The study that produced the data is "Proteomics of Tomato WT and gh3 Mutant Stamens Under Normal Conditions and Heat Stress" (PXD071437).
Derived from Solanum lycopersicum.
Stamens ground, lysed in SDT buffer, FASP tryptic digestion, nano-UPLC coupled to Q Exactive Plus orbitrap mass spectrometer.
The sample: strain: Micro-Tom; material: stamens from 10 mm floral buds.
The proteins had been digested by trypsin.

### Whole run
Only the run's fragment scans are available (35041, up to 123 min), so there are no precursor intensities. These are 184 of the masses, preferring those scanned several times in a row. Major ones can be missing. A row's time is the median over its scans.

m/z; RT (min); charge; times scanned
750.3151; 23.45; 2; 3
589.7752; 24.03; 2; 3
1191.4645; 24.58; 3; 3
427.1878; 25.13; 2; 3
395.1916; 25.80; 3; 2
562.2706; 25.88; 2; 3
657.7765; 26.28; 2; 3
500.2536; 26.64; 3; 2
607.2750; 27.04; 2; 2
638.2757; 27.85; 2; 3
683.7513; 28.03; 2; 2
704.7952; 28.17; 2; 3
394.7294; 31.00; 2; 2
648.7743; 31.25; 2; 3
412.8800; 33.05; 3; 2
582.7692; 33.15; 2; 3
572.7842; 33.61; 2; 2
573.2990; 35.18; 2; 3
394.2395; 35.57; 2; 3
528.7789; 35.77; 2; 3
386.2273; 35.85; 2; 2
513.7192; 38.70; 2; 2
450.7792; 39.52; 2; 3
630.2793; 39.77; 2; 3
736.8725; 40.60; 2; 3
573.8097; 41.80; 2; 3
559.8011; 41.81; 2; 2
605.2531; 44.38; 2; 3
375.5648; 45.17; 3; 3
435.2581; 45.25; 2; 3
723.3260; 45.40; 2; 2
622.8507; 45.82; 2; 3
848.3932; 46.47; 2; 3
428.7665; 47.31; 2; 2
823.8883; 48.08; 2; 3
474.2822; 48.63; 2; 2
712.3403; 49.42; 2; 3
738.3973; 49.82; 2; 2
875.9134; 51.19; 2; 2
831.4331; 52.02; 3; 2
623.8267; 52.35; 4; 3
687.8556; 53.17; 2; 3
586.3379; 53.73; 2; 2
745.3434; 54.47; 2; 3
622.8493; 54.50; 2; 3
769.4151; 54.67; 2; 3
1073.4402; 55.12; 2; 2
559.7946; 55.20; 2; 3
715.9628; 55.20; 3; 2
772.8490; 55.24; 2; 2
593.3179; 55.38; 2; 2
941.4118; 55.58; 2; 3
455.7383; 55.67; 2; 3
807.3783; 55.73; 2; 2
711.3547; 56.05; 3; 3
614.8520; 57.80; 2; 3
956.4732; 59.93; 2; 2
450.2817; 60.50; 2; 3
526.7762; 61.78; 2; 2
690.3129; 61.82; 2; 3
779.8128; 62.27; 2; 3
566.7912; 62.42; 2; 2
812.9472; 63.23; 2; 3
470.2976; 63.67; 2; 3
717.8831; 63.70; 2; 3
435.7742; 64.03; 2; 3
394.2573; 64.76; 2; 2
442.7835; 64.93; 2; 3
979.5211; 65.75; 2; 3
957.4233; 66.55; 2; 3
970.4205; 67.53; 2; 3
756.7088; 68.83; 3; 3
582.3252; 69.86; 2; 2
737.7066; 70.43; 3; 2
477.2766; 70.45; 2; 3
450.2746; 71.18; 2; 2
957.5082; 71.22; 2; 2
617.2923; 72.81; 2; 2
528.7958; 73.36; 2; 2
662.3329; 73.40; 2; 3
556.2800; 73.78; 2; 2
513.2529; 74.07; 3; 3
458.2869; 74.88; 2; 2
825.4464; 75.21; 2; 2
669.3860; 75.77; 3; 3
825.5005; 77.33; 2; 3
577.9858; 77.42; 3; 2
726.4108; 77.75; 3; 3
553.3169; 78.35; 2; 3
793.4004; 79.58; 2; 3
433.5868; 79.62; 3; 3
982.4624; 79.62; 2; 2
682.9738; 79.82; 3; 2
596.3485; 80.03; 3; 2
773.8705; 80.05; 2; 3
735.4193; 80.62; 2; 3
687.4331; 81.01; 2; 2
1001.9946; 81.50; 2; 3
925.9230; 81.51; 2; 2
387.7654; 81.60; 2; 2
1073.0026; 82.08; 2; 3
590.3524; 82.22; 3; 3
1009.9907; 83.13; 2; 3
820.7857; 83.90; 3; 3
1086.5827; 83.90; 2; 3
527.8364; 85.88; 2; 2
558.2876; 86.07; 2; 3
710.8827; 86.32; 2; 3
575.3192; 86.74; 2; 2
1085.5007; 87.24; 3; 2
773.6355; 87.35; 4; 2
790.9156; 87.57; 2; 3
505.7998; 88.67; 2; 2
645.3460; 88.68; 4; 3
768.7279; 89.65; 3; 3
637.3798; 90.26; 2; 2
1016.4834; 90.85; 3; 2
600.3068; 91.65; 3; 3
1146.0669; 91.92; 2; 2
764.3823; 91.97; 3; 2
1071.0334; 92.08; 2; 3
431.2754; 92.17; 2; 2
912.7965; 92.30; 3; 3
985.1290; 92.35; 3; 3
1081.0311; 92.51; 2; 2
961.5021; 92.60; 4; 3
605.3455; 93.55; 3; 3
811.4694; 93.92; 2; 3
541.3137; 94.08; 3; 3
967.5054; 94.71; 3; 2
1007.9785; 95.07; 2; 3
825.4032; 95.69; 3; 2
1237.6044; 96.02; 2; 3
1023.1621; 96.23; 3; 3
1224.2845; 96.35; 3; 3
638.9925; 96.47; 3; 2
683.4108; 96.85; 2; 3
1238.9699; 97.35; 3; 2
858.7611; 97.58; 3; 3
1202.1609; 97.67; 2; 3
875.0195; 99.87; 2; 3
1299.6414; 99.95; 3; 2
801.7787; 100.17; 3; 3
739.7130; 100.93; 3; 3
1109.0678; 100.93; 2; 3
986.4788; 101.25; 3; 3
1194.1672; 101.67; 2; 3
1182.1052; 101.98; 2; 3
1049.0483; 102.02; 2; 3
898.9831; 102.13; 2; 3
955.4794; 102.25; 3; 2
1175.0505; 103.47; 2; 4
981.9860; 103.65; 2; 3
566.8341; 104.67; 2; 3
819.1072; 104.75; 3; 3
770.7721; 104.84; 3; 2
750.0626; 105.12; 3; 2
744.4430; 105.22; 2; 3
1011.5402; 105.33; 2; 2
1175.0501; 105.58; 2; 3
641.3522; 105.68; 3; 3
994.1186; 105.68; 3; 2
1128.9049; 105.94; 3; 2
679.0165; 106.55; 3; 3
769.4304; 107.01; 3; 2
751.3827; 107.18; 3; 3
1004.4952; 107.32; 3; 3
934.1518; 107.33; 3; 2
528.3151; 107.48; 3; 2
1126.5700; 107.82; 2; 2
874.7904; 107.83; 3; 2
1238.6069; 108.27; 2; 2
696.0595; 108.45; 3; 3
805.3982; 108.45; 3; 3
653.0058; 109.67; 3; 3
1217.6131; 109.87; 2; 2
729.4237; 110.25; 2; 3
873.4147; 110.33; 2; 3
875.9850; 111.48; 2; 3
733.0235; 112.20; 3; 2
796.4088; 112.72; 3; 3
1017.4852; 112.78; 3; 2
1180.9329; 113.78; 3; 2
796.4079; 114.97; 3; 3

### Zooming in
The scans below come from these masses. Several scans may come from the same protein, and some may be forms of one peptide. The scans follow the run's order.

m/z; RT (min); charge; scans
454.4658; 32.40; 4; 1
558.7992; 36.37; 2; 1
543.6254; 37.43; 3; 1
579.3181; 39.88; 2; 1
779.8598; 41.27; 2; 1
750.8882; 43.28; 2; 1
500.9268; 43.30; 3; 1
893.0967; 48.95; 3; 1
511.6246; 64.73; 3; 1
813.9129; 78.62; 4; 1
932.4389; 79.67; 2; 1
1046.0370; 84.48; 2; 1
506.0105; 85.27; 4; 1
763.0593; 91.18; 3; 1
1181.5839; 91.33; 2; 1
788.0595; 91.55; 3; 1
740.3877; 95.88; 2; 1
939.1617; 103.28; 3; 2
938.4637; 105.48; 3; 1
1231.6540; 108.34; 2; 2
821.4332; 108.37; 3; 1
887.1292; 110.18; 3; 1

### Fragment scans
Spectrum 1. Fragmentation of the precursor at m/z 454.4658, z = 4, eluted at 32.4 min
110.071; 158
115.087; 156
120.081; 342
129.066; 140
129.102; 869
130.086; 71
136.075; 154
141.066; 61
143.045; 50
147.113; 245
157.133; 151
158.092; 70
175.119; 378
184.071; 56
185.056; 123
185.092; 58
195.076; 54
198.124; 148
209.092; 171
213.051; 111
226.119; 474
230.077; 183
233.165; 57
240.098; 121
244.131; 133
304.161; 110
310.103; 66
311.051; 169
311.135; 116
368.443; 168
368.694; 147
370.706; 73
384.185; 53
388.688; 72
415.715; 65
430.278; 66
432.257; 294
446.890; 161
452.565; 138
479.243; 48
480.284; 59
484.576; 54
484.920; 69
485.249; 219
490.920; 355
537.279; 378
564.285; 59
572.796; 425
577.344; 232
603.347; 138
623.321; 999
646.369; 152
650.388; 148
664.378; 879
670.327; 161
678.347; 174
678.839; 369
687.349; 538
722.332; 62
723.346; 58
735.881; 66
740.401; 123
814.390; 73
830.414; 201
Ranked matches: {"NDDPQTASRPWDKER": "99%"}
From: 3-oxoacyl-[acyl-carrier-protein] synthase I, chloroplastic (LOC101267959, A0A3Q7F246)
Peak labels: 623.32 y10++, 687.35 y11++, 226.12 int. PQ, 572.80 y9++, 175.12 y1+, 537.28 y8++, 678.84 y11-NH3++, 490.92 y12+++, 432.26 y3+, 485.25 y7-NH3++, 830.41 y6+, 230.08 b2+, 678.35 y11-H2O++, 368.44 y12++++, 198.12 int. PQ-CO, 368.69 y12++++ 13C, 244.13 int. DK, 213.05 b2-NH3+, 304.16 y2+, 158.09 y1-NH3+, 735.88 y12++, 415.72 y6++, 564.29 y9-NH3++

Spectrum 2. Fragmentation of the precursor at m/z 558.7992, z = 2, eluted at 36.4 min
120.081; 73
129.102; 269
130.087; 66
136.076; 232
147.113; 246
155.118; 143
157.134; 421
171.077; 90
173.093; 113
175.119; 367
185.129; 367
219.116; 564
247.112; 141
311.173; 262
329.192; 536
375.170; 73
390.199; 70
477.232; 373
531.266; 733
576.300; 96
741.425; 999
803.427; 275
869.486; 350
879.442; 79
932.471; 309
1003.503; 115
Ranked matches: {"LAEGGLVSNEK": "99%"}
From: SEC7 domain-containing protein (LOC101260383, A0A3Q7FFC9)
Peak labels: 157.13 a2+, 477.23 y4+, 185.13 b2+, 932.47 y9+, 803.43 y8+, 129.10 y1-H2O+, 147.11 y1+, 1003.50 y10+, 576.30 y5+, 390.20 y3+, 130.09 y1-NH3+

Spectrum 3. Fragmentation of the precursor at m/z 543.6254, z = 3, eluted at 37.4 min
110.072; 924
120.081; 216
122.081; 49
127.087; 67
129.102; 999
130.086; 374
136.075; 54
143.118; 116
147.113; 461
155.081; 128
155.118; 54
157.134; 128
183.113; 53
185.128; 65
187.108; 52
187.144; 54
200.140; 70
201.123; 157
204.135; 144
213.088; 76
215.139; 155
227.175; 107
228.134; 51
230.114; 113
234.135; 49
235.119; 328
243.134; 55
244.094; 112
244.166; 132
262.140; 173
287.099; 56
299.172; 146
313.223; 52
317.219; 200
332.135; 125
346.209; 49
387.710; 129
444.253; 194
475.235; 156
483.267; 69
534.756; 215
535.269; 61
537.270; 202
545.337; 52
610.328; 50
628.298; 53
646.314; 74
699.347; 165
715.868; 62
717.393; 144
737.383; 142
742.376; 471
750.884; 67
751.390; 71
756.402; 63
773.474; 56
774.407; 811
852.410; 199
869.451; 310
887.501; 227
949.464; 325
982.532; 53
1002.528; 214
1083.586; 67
Ranked matches: {"KALENADLGGDRLEK": "99%"}
From: 3-oxoacyl-[acyl-carrier-protein] synthase I, chloroplastic (LOC101267959, A0A3Q7F246)
Peak labels: 129.10 y1-H2O+, 774.41 y7+, 742.38 b7+, 147.11 y1+, 130.09 y1-NH3+, 887.50 y8+, 1002.53 y9+, 444.25 y8++, 717.39 y6+, 387.71 y7++, 751.39 y14++ 13C, 200.14 b2+, 750.88 y14++, 756.40 y7-H2O+, 183.11 b2-NH3+, 313.22 b3+, 545.34 y4+, 228.13 int. LGG, 610.33 b6-NH3+
Another precursor seems to contribute: HPDSIFQDK, 2+, precursor 543.76. Ions: 235.12 b2+, 262.14 y2+, 537.27 y4+, 737.38 y6+, 852.41 y7+, 949.46 y8+

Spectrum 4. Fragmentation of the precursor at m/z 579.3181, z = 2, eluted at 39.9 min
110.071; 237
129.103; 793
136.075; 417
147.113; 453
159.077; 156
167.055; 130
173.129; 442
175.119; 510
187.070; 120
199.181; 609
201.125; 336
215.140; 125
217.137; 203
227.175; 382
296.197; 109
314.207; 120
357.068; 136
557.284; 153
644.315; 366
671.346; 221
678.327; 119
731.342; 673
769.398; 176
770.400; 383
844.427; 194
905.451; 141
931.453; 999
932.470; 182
Ranked matches: {"LLSLSSGSTHR": "99%"}
From: TBCC domain-containing protein 1 (LOC101261178, A0A3Q7JFF5)
Peak labels: 931.45 y9+, 731.34 y7+, 199.18 a2+, 175.12 y1+, 173.13 int. LS-CO, 227.18 b2+, 644.32 y6+, 201.13 int. LS, 110.07 imm. H, 844.43 y8+, 557.28 y5+, 314.21 b3+, 296.20 b3-H2O+

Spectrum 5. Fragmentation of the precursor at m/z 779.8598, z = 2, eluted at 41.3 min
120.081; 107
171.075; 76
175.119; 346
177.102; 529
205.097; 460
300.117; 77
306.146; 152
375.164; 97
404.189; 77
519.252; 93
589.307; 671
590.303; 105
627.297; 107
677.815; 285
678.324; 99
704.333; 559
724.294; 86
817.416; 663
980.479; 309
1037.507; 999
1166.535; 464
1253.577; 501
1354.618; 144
Ranked matches: {"GFTSEGYIDGKNDR": "99%"}
From: 3-oxoacyl-[acyl-carrier-protein] synthase I, chloroplastic (LOC101267959, A0A3Q7F246)
Peak labels: 1037.51 y9+, 589.31 y5+, 817.42 y7+, 704.33 y6+, 177.10 a2+, 1253.58 y11+, 1166.54 y10+, 205.10 b2+, 175.12 y1+, 980.48 y8+, 677.82 y12++, 306.15 b3+, 1354.62 y12+, 120.08 imm. F, 627.30 y11++, 375.16 b4-H2O+, 519.25 y9++, 724.29 b7-H2O+, 404.19 y3+

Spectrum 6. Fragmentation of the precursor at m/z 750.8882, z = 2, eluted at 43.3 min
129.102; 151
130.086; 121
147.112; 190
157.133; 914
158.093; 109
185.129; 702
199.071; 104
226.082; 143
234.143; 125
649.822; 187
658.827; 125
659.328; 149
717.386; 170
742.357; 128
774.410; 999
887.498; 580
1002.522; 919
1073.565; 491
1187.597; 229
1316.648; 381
Compared with scan 3, the neutral mass is about 128.09 Da lighter. The peaks in common include scan 3's y1+, y6+, y7+, y8+ and y9+. Moved by the same mass: scan 3's b3+ to 185.13 (b2+ here).
Ranked matches: {"ALENADLGGDRLEK": "99%"}
From: 3-oxoacyl-[acyl-carrier-protein] synthase I, chloroplastic (LOC101267959, A0A3Q7F246)
Peak labels: 774.41 y7+, 1002.52 y9+, 157.13 a2+, 185.13 b2+, 887.50 y8+, 1073.57 y10+, 1316.65 y12+, 1187.60 y11+, 147.11 y1+, 649.82 y12-H2O++, 717.39 y6+, 129.10 y1-H2O+, 659.33 y12++ 13C, 658.83 y12++, 130.09 y1-NH3+

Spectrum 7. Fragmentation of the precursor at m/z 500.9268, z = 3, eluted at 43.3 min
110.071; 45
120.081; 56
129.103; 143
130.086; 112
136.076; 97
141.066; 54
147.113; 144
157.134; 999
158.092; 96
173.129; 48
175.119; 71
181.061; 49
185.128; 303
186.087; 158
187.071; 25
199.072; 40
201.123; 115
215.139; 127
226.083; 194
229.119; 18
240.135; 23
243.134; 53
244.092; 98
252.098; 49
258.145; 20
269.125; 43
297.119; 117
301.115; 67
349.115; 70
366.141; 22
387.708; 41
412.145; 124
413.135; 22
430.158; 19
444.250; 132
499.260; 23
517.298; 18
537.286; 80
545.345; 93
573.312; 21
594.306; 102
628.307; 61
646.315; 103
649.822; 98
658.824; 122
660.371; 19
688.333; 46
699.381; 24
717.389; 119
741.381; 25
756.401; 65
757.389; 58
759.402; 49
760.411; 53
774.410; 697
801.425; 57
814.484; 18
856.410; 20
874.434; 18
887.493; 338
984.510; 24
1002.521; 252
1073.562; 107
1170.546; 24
Same neutral mass as scan 6, at another charge and at about the same time. Recurring here: scan 6's b2+, y1+, y6+, y7+, y8+, y9+, y10+ and y12++.
Ranked matches: {"ALENADLGGDRLEK": "99%"}
From: 3-oxoacyl-[acyl-carrier-protein] synthase I, chloroplastic (LOC101267959, A0A3Q7F246)
Peak labels: 157.13 a2+, 774.41 y7+, 887.49 y8+, 185.13 b2+, 1002.52 y9+, 226.08 int. EN-H2O, 186.09 int. NA, 147.11 y1+, 129.10 y1-H2O+, 444.25 y8++, 215.14 int. LE-CO, 658.82 y12++, 717.39 y6+, 201.12 int. DL-CO, 130.09 y1-NH3+, 1073.56 y10+, 594.31 y11++, 649.82 y12-H2O++, 244.09 int. EN, 158.09 int. NA-CO, 545.35 y4+, 537.29 y10++, 301.12 int. NAD, 756.40 y7-H2O+, 757.39 y7-NH3+, 243.13 int. LE, 387.71 y7++, 187.07 int. AD, 699.38 y6-H2O+, 984.51 y9-H2O+, 499.26 b5+, 258.15 y2-H2O+, 660.37 y5+, 430.16 int. ENAD, 229.12 int. DL

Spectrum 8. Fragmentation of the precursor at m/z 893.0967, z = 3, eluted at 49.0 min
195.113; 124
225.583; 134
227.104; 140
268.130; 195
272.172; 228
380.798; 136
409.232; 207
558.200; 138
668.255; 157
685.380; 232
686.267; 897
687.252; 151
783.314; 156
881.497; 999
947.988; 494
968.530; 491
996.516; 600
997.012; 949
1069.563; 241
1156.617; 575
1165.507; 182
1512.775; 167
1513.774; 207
Ranked matches: {"PESDEQPPPSTPSTASTSPVYIHPR": "99%"}
From: TBCC domain-containing protein 1 (LOC101261178, A0A3Q7JFF5)
Peak labels: 881.50 y7+, 997.01 y19++ 13C, 686.27 b6+, 996.52 y19++, 1156.62 y10+, 947.99 y18++, 968.53 y8+, 1069.56 y9+, 685.38 y5+, 272.17 y2+, 409.23 y3+, 1513.77 y14+ 13C, 1165.51 b11+, 1512.78 y14+, 668.26 b6-H2O+, 783.31 b7+, 227.10 b2+, 558.20 b5+, 195.11 int. PP

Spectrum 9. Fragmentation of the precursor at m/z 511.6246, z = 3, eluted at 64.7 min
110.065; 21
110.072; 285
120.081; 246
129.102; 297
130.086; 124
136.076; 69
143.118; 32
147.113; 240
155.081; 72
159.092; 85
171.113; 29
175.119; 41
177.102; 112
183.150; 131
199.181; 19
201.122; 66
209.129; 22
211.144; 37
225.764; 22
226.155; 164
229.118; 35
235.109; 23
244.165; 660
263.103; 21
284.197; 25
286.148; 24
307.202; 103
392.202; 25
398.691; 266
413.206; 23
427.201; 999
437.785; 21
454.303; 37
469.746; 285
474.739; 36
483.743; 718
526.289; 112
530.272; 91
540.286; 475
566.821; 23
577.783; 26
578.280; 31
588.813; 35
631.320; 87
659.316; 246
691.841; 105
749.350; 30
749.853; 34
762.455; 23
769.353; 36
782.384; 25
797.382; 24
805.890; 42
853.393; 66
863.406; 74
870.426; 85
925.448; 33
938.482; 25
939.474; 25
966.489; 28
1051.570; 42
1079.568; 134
Ranked matches: {"REPFEHGLLPIPK": "99%"}
From: TBCC domain-containing protein 1 (LOC101261178, A0A3Q7JFF5)
Peak labels: 427.20 b7++, 483.74 b8++, 244.17 y2+, 540.29 b9++, 129.10 y1-H2O+, 110.07 imm. H, 398.69 b6++, 120.08 imm. F, 659.32 b5+, 147.11 y1+, 226.16 y2-H2O+, 1079.57 b9+, 183.15 int. LP-CO, 130.09 y1-NH3+, 530.27 b4+, 631.32 a5+, 853.39 b7+, 1051.57 a9+, 454.30 y4+, 211.14 int. LP, 474.74 b8-H2O++, 588.81 b10++, 143.12 int. GL-CO, 171.11 int. GL, 966.49 b8+, 938.48 a8+, 284.20 y5++, 286.15 b2+

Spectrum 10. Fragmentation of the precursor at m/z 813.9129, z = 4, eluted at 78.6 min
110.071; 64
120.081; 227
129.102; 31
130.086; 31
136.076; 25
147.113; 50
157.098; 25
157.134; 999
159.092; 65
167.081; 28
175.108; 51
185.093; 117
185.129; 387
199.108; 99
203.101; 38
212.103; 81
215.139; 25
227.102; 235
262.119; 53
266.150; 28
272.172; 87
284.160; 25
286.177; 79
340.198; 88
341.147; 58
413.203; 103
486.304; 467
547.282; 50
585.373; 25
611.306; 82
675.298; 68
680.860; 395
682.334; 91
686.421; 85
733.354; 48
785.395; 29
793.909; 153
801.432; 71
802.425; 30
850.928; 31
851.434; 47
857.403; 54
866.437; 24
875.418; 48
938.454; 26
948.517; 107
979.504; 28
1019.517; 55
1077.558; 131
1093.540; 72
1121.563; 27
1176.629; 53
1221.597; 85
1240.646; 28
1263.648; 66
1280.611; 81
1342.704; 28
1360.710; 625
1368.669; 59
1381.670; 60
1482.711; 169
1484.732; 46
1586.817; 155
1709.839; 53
Ranked matches: {"AITTGWVHPSINQFNPEPSVEFDTVPNKK": "99%"}
From: 3-oxoacyl-[acyl-carrier-protein] synthase I, chloroplastic (LOC101267959, A0A3Q7F246)
Peak labels: 157.13 a2+, 1360.71 y12+, 486.30 y4+, 680.86 y12++, 185.13 b2+, 227.10 int. PE, 120.08 imm. F, 1586.82 y14+, 793.91 y14++, 1077.56 y9+, 185.09 int. PS, 948.52 y8+, 413.20 int. EPSV, 199.11 int. PE-CO, 340.20 int. PNK, 686.42 y6+, 212.10 int. NP, 286.18 b3+, 1093.54 y19-NH3++, 675.30 int. PSVEFD, 159.09 imm. W, 110.07 imm. H, 341.15 int. NPE, 1176.63 y10+, 262.12 int. FN, 175.11 int. TT-CO, 147.11 y1+, 851.43 y15++ 13C, 203.10 int. TT, 130.09 y1-NH3+, 129.10 y1-H2O+, 850.93 y15++, 785.40 y14-NH3++, 1342.70 y12-H2O+, 266.15 int. PSV-H2O, 167.08 int. PS-H2O, 938.45 b17-NH3++, 585.37 y5+, 157.10 int. PS-CO, 215.14 int. IT, 284.16 int. PSV

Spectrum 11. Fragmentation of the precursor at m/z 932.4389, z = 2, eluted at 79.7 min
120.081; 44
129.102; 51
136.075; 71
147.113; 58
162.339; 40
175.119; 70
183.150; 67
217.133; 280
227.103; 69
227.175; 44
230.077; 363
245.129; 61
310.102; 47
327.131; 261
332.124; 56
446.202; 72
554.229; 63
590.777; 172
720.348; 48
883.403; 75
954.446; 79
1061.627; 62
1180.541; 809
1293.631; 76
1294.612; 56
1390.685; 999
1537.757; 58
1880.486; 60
Ranked matches: {"DNPFPLPEAYMASQQR": "99%"}
From: TBCC domain-containing protein 1 (LOC101261178, A0A3Q7JFF5)
Peak labels: 1390.69 y12+, 1180.54 y10+, 230.08 b2+, 217.13 int. PF-CO, 327.13 b3+, 590.78 y10++, 954.45 y8+, 1293.63 y11+, 883.40 y7+, 136.08 imm. Y, 175.12 y1+, 227.10 int. PE, 554.23 b5-NH3+, 245.13 int. PF, 1537.76 y13+, 720.35 y6+, 310.10 b3-NH3+, 120.08 imm. F

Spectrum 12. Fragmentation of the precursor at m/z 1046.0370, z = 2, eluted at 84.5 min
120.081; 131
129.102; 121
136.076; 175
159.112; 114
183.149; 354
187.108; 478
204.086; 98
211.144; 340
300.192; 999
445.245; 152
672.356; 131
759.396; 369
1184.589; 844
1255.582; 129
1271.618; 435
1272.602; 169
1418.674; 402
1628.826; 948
Ranked matches: {"SVIYPIFSPVNDSPEAEVK": "90%"}
From: SEC7 domain-containing protein (LOC101260383, A0A3Q7FFC9)
Peak labels: 300.19 b3+, 1628.83 y15+, 1184.59 y11+, 187.11 b2+, 1271.62 y12+, 1418.67 y13+, 759.40 y7+, 183.15 int. PI-CO, 211.14 int. PI, 136.08 imm. Y, 445.25 b4-H2O+, 120.08 imm. F, 672.36 y6+, 129.10 y1-H2O+, 159.11 a2+

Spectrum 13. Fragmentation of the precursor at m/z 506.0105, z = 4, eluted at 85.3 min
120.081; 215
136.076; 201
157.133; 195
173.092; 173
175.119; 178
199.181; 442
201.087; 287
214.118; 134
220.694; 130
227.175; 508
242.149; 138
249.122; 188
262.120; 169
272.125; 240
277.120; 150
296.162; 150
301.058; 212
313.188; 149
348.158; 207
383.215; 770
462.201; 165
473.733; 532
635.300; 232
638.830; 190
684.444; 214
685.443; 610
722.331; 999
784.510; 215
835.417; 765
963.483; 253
Ranked matches: {"VNFEAIAEALQISHDHAR": "90%"}
From: TBCC domain-containing protein 1 (LOC101261178, A0A3Q7JFF5)
Peak labels: 722.33 y6+, 383.22 y3+, 835.42 y7+, 473.73 y8-NH3++, 201.09 int. EA, 963.48 y8+, 272.13 int. AEA, 635.30 y5+, 120.08 imm. F, 348.16 int. FEA, 249.12 int. FE-CO, 175.12 y1+, 173.09 int. EA-CO, 262.12 int. NF, 462.20 int. NFEA, 277.12 int. FE, 313.19 int. ALQ, 242.15 int. LQ, 214.12 b2+

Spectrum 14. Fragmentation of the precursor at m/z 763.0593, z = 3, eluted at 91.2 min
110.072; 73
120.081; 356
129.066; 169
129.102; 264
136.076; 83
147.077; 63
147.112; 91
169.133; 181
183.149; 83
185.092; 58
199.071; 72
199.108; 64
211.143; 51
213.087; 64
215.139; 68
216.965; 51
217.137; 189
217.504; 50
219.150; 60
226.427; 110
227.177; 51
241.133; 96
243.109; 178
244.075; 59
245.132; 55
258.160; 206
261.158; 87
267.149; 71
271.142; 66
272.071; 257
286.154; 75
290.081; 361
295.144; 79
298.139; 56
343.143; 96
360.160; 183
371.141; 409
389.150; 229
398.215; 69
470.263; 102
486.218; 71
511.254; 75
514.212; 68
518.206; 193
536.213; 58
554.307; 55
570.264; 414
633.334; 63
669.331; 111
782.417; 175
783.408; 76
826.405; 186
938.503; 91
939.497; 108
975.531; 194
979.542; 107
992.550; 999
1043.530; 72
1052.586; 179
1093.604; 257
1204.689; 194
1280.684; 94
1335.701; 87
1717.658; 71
Ranked matches: {"EC[+57.0215]VFFLGVNQTPLLVGDNHK": "99%"}
From: TBCC domain-containing protein 1 (LOC101261178, A0A3Q7JFF5)
Peak labels: 992.55 y9+, 570.26 y5+, 371.14 b3-H2O+, 290.08 b2+, 120.08 imm. F, 129.10 y1-H2O+, 272.07 b2-H2O+, 1093.60 y10+, 389.15 b3+, 975.53 y9-NH3+, 518.21 b4-H2O+, 243.11 int. NQ, 782.42 y7+, 669.33 y6+, 147.11 y1+, 261.16 int. FL, 1335.70 y12+, 183.15 int. PL-CO, 295.14 int. FF, 110.07 imm. H, 267.15 y2-NH3+, 398.22 y3+, 271.14 int. GVN, 199.11 int. TP, 536.21 b4+, 227.18 int. LL, 211.14 int. PL

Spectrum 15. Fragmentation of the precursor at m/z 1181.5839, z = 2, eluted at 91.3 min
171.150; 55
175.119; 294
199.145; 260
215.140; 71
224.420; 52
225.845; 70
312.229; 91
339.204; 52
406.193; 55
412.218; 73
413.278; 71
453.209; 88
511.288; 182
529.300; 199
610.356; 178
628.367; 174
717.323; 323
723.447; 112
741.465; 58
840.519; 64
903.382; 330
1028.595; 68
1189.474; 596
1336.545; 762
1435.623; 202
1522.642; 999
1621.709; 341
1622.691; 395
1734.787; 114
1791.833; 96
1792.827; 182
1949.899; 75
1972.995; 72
Ranked matches: {"VVITGTGLVSVFGNDADTYYDR": "99%"}
From: 3-oxoacyl-[acyl-carrier-protein] synthase I, chloroplastic (LOC101267959, A0A3Q7F246)
Peak labels: 1522.64 y13+, 1336.55 y11+, 1189.47 y10+, 1621.71 y14+, 903.38 y7+, 717.32 y5+, 175.12 y1+, 199.15 b2+, 1435.62 y12+, 1792.83 y16+ 13C, 610.36 b7-H2O+, 628.37 b7+, 1734.79 y15+, 723.45 b8-H2O+, 1791.83 y16+, 312.23 b3+, 453.21 y3+, 1949.90 y18+, 215.14 int. IT, 413.28 b4+, 840.52 b9+, 741.47 b8+, 171.15 a2+

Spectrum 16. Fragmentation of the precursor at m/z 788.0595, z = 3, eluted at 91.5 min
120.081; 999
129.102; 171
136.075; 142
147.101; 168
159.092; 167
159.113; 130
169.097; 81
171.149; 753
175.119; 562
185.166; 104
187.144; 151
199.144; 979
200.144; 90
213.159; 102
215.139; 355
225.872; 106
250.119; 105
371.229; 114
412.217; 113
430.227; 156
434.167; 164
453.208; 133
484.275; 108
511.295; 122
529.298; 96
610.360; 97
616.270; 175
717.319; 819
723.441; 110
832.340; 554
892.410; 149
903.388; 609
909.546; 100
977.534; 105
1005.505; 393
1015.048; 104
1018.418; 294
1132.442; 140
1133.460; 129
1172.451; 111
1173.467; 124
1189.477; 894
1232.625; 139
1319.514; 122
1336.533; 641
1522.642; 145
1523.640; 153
Same neutral mass as scan 15, at another charge and at about the same time. Shared peaks include scan 15's b2+, y1+, y3+, y5+, y7+, y10+, y11+ and y13+.
Ranked matches: {"VVITGTGLVSVFGNDADTYYDR": "99%"}
From: 3-oxoacyl-[acyl-carrier-protein] synthase I, chloroplastic (LOC101267959, A0A3Q7F246)
Peak labels: 120.08 imm. F, 199.14 b2+, 1189.48 y10+, 717.32 y5+, 171.15 a2+, 1336.53 y11+, 903.39 y7+, 175.12 y1+, 832.34 y6+, 215.14 int. IT, 1018.42 y8+, 616.27 y4+, 434.17 int. FGND, 1523.64 y13+ 13C, 187.14 int. IT-CO, 1522.64 y13+, 136.08 imm. Y, 1132.44 y9+, 453.21 y3+, 1319.51 y11-NH3+, 371.23 int. VITG, 1172.45 y10-NH3+, 723.44 b8-H2O+, 185.17 int. VI-CO, 213.16 int. VI, 909.55 b10-H2O+, 610.36 b7-H2O+

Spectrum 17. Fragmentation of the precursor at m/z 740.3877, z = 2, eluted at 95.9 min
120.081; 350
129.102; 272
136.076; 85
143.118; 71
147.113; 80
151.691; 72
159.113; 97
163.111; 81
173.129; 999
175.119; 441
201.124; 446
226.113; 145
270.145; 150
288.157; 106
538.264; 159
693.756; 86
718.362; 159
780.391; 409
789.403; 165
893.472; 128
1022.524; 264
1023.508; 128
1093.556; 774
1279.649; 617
Ranked matches: {"TVSVAELLEFTDR": "99%"}
From: SEC7 domain-containing protein (LOC101260383, A0A3Q7FFC9)
Peak labels: 173.13 a2+, 1093.56 y9+, 1279.65 y11+, 201.12 b2+, 175.12 y1+, 780.39 y6+, 120.08 imm. F, 1022.52 y8+, 538.26 y4+, 270.15 b3-H2O+, 893.47 y7+, 288.16 b3+

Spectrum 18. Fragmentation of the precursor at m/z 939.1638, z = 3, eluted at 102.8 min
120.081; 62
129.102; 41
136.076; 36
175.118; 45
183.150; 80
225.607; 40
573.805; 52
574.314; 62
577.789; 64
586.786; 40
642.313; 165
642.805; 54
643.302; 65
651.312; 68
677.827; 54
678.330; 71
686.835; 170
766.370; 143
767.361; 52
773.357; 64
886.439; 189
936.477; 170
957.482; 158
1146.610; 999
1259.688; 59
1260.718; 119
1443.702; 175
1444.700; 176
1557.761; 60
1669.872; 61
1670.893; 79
Ranked matches: {"RGEADLMLAGGTEAAIIPIGLGGFVAC[+57.0215]R": "45%", "RGEADLMIAGGTEAAIIPIGLGGFVAC[+57.0215]R": "45%"}
From: 3-oxoacyl-[acyl-carrier-protein] synthase I, chloroplastic (LOC101267959, A0A3Q7F246)
Peak labels (top candidate): 1146.61 y11+, 886.44 b8+, 1444.70 b15+ 13C, 1443.70 b15+, 686.84 b14++, 936.48 y9+, 642.31 b6+, 957.48 b9+, 766.37 y7+, 678.33 b14-NH3++, 651.31 b13++, 643.30 b13-NH3++ 13C, 773.36 b7+, 577.79 b12-H2O++, 120.08 imm. F, 1669.87 b17+, 1259.69 y12+, 677.83 b14-H2O++, 642.81 b13-NH3++, 573.81 y11++, 175.12 y1+, 586.79 b12++

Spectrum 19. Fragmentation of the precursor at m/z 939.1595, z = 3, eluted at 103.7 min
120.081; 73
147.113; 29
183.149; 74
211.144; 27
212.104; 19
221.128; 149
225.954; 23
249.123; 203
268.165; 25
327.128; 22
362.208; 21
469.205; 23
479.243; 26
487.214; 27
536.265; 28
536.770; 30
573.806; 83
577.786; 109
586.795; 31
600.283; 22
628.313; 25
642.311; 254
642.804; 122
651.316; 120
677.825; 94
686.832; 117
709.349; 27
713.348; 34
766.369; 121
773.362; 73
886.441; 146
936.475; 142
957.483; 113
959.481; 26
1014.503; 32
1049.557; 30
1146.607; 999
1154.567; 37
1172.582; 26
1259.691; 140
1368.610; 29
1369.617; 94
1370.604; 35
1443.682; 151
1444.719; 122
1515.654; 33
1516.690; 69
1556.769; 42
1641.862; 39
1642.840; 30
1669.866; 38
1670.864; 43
Ranked matches: {"RGEADLMLAGGTEAAIIPIGLGGFVAC[+57.0215]R": "50%", "RGEADLMIAGGTEAAIIPIGLGGFVAC[+57.0215]R": "50%"}
From: 3-oxoacyl-[acyl-carrier-protein] synthase I, chloroplastic (LOC101267959, A0A3Q7F246)
Peak labels (top candidate): 1146.61 y11+, 642.31 b6+, 1443.68 b15+, 886.44 b8+, 936.48 y9+, 1259.69 y12+, 642.80 b13-NH3++, 766.37 y7+, 651.32 b13++, 686.83 b14++, 957.48 b9+, 577.79 b12-H2O++, 677.83 b14-H2O++, 573.81 y11++, 183.15 int. IP-CO, 120.08 imm. F, 773.36 b7+, 1670.86 b17+ 13C, 1556.77 b16+, 1641.86 a17+, 1669.87 b17+, 1154.57 b12-H2O+, 713.35 b15-H2O++, 1014.50 b10+, 586.80 b12++, 1049.56 y10+, 536.77 b11++ 13C, 536.27 b11++, 709.35 y6+, 211.14 int. IP, 1172.58 b12+, 479.24 b9++, 268.17 int. PIG

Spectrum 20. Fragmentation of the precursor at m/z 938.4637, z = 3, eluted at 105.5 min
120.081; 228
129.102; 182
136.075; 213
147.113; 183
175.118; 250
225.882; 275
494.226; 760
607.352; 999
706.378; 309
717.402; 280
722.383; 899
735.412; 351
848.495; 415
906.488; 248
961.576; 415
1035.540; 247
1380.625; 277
Ranked matches: {"HLGNILSLLAESGEGDGDESLVLSMEK": "90%"}
From: TBCC domain-containing protein 1 (LOC101261178, A0A3Q7JFF5)
Peak labels: 494.23 y4+, 961.58 b9+, 848.50 b8+, 735.41 b7+, 706.38 y6+, 717.40 b7-H2O+, 906.49 y8+, 1035.54 y9+, 147.11 y1+, 129.10 y1-H2O+

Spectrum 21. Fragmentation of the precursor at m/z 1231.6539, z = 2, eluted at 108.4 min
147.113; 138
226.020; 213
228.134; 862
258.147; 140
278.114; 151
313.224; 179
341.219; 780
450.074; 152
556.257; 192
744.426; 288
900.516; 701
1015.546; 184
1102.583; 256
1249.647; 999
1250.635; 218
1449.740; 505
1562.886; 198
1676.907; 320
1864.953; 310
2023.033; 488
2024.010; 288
Ranked matches: {"AGVLVGTGMGGLTVFSDGVQNLIEK": "99%"}
From: 3-oxoacyl-[acyl-carrier-protein] synthase I, chloroplastic (LOC101267959, A0A3Q7F246)
Peak labels: 1249.65 y11+, 228.13 b3+, 341.22 b4+, 900.52 y8+, 2023.03 y20+, 1676.91 y16+, 1864.95 y18+, 744.43 y6+, 1102.58 y10+, 1015.55 y9+, 313.22 a4+, 258.15 y2-H2O+, 147.11 y1+

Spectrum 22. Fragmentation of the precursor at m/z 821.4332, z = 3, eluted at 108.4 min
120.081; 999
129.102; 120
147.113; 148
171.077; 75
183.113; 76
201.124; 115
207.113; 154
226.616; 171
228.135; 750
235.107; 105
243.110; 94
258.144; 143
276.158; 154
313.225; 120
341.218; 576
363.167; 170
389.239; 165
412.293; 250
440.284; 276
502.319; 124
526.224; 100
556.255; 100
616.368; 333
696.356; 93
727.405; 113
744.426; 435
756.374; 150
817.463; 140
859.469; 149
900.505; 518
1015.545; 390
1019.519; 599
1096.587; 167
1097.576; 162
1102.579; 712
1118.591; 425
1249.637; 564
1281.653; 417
Same neutral mass as scan 21, at another charge and at about the same time. Recurring here: that scan's b3+, b4+, y1+, y6+, y8+, y9+, y10+ and y11+.
Ranked matches: {"AGVLVGTGMGGLTVFSDGVQNLIEK": "99%"}
From: 3-oxoacyl-[acyl-carrier-protein] synthase I, chloroplastic (LOC101267959, A0A3Q7F246)
Peak labels: 120.08 imm. F, 228.14 b3+, 1102.58 y10+, 341.22 b4+, 1249.64 y11+, 900.51 y8+, 744.43 y6+, 1015.55 y9+, 616.37 y5+, 440.28 b5+, 412.29 a5+, 1096.59 b13-H2O+, 389.24 y3+, 207.11 int. FS-CO, 276.16 y2+, 147.11 y1+, 258.14 y2-H2O+, 502.32 y4+, 313.23 a4+, 129.10 y1-H2O+, 201.12 int. TV, 727.41 y6-NH3+, 235.11 int. FS, 243.11 int. QN, 183.11 int. TV-H2O

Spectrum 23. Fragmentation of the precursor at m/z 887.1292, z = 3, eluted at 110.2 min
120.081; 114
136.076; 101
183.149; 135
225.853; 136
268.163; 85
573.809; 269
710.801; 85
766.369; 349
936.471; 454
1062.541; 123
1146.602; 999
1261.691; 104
Ranked matches: {"GEADLMLAGGTEAAIIPIGLGGFVAC[+57.0215]R": "30%", "GEADLMIAGGTEAAIIPIGLGGFVAC[+57.0215]R": "30%"}
From: 3-oxoacyl-[acyl-carrier-protein] synthase I, chloroplastic (LOC101267959, A0A3Q7F246), if the peptide is right
Peak labels (top candidate): 1146.60 y11+, 936.47 y9+, 766.37 y7+, 573.81 y11++, 120.08 imm. F, 268.16 int. PIG

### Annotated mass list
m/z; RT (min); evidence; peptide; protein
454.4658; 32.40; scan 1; NDDPQTASRPWDKER; 3-oxoacyl-[acyl-carrier-protein] synthase I, chloroplastic (A0A3Q7F246)
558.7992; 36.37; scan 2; LAEGGLVSNEK; SEC7 domain-containing protein (A0A3Q7FFC9)
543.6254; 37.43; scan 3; KALENADLGGDRLEK; 3-oxoacyl-[acyl-carrier-protein] synthase I, chloroplastic (A0A3Q7F246)
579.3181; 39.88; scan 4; LLSLSSGSTHR; TBCC domain-containing protein 1 (A0A3Q7JFF5)
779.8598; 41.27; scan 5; GFTSEGYIDGKNDR; 3-oxoacyl-[acyl-carrier-protein] synthase I, chloroplastic (A0A3Q7F246)
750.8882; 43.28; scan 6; ALENADLGGDRLEK; 3-oxoacyl-[acyl-carrier-protein] synthase I, chloroplastic (A0A3Q7F246)
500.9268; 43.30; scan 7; ALENADLGGDRLEK; 3-oxoacyl-[acyl-carrier-protein] synthase I, chloroplastic (A0A3Q7F246)
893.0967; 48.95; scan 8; PESDEQPPPSTPSTASTSPVYIHPR; TBCC domain-containing protein 1 (A0A3Q7JFF5)
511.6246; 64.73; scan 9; REPFEHGLLPIPK; TBCC domain-containing protein 1 (A0A3Q7JFF5)
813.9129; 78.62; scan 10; AITTGWVHPSINQFNPEPSVEFDTVPNKK; 3-oxoacyl-[acyl-carrier-protein] synthase I, chloroplastic (A0A3Q7F246)
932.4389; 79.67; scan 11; DNPFPLPEAYMASQQR; TBCC domain-containing protein 1 (A0A3Q7JFF5)
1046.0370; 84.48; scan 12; SVIYPIFSPVNDSPEAEVK; SEC7 domain-containing protein (A0A3Q7FFC9)
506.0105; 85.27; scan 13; VNFEAIAEALQISHDHAR; TBCC domain-containing protein 1 (A0A3Q7JFF5)
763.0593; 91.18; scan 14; EC[+57.0215]VFFLGVNQTPLLVGDNHK; TBCC domain-containing protein 1 (A0A3Q7JFF5)
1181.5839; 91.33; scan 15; VVITGTGLVSVFGNDADTYYDR; 3-oxoacyl-[acyl-carrier-protein] synthase I, chloroplastic (A0A3Q7F246)
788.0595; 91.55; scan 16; VVITGTGLVSVFGNDADTYYDR; 3-oxoacyl-[acyl-carrier-protein] synthase I, chloroplastic (A0A3Q7F246)
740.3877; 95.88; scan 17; TVSVAELLEFTDR; SEC7 domain-containing protein (A0A3Q7FFC9)
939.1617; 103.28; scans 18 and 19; RGEADLMLAGGTEAAIIPIGLGGFVAC[+57.0215]R (I or L uncertain); 3-oxoacyl-[acyl-carrier-protein] synthase I, chloroplastic (A0A3Q7F246)
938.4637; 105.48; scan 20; HLGNILSLLAESGEGDGDESLVLSMEK; TBCC domain-containing protein 1 (A0A3Q7JFF5)
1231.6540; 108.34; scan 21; AGVLVGTGMGGLTVFSDGVQNLIEK; 3-oxoacyl-[acyl-carrier-protein] synthase I, chloroplastic (A0A3Q7F246)
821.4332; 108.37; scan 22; AGVLVGTGMGGLTVFSDGVQNLIEK; 3-oxoacyl-[acyl-carrier-protein] synthase I, chloroplastic (A0A3Q7F246)
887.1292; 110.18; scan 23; GEADLMLAGGTEAAIIPIGLGGFVAC[+57.0215]R (only a guess); 3-oxoacyl-[acyl-carrier-protein] synthase I, chloroplastic (A0A3Q7F246), if the peptide is right

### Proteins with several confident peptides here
- Scans 1, 3, 5, 6, 7, 10, 15, 16, 18, 19, 21 and 22: 8 peptides of 3-oxoacyl-[acyl-carrier-protein] synthase I, chloroplastic (LOC101267959, A0A3Q7F246). These scans cover residues 59-80, 109-122, 137-151, 157-181, 236-263, 269-283 and 412-440 of its 469 residues. Scan 23 may belong here too.
- Scans 2, 12 and 17: 3 peptides of SEC7 domain-containing protein (LOC101260383, A0A3Q7FFC9). These scans cover residues 220-232, 1244-1254 and 1333-1351 of its 1716 residues.
- Scans 4, 8, 9, 11, 13, 14 and 20: 7 peptides of TBCC domain-containing protein 1 (LOC101261178, A0A3Q7JFF5). These scans cover residues 2-39, 56-84, 190-216, 398-417 and 502-517 of its 569 residues.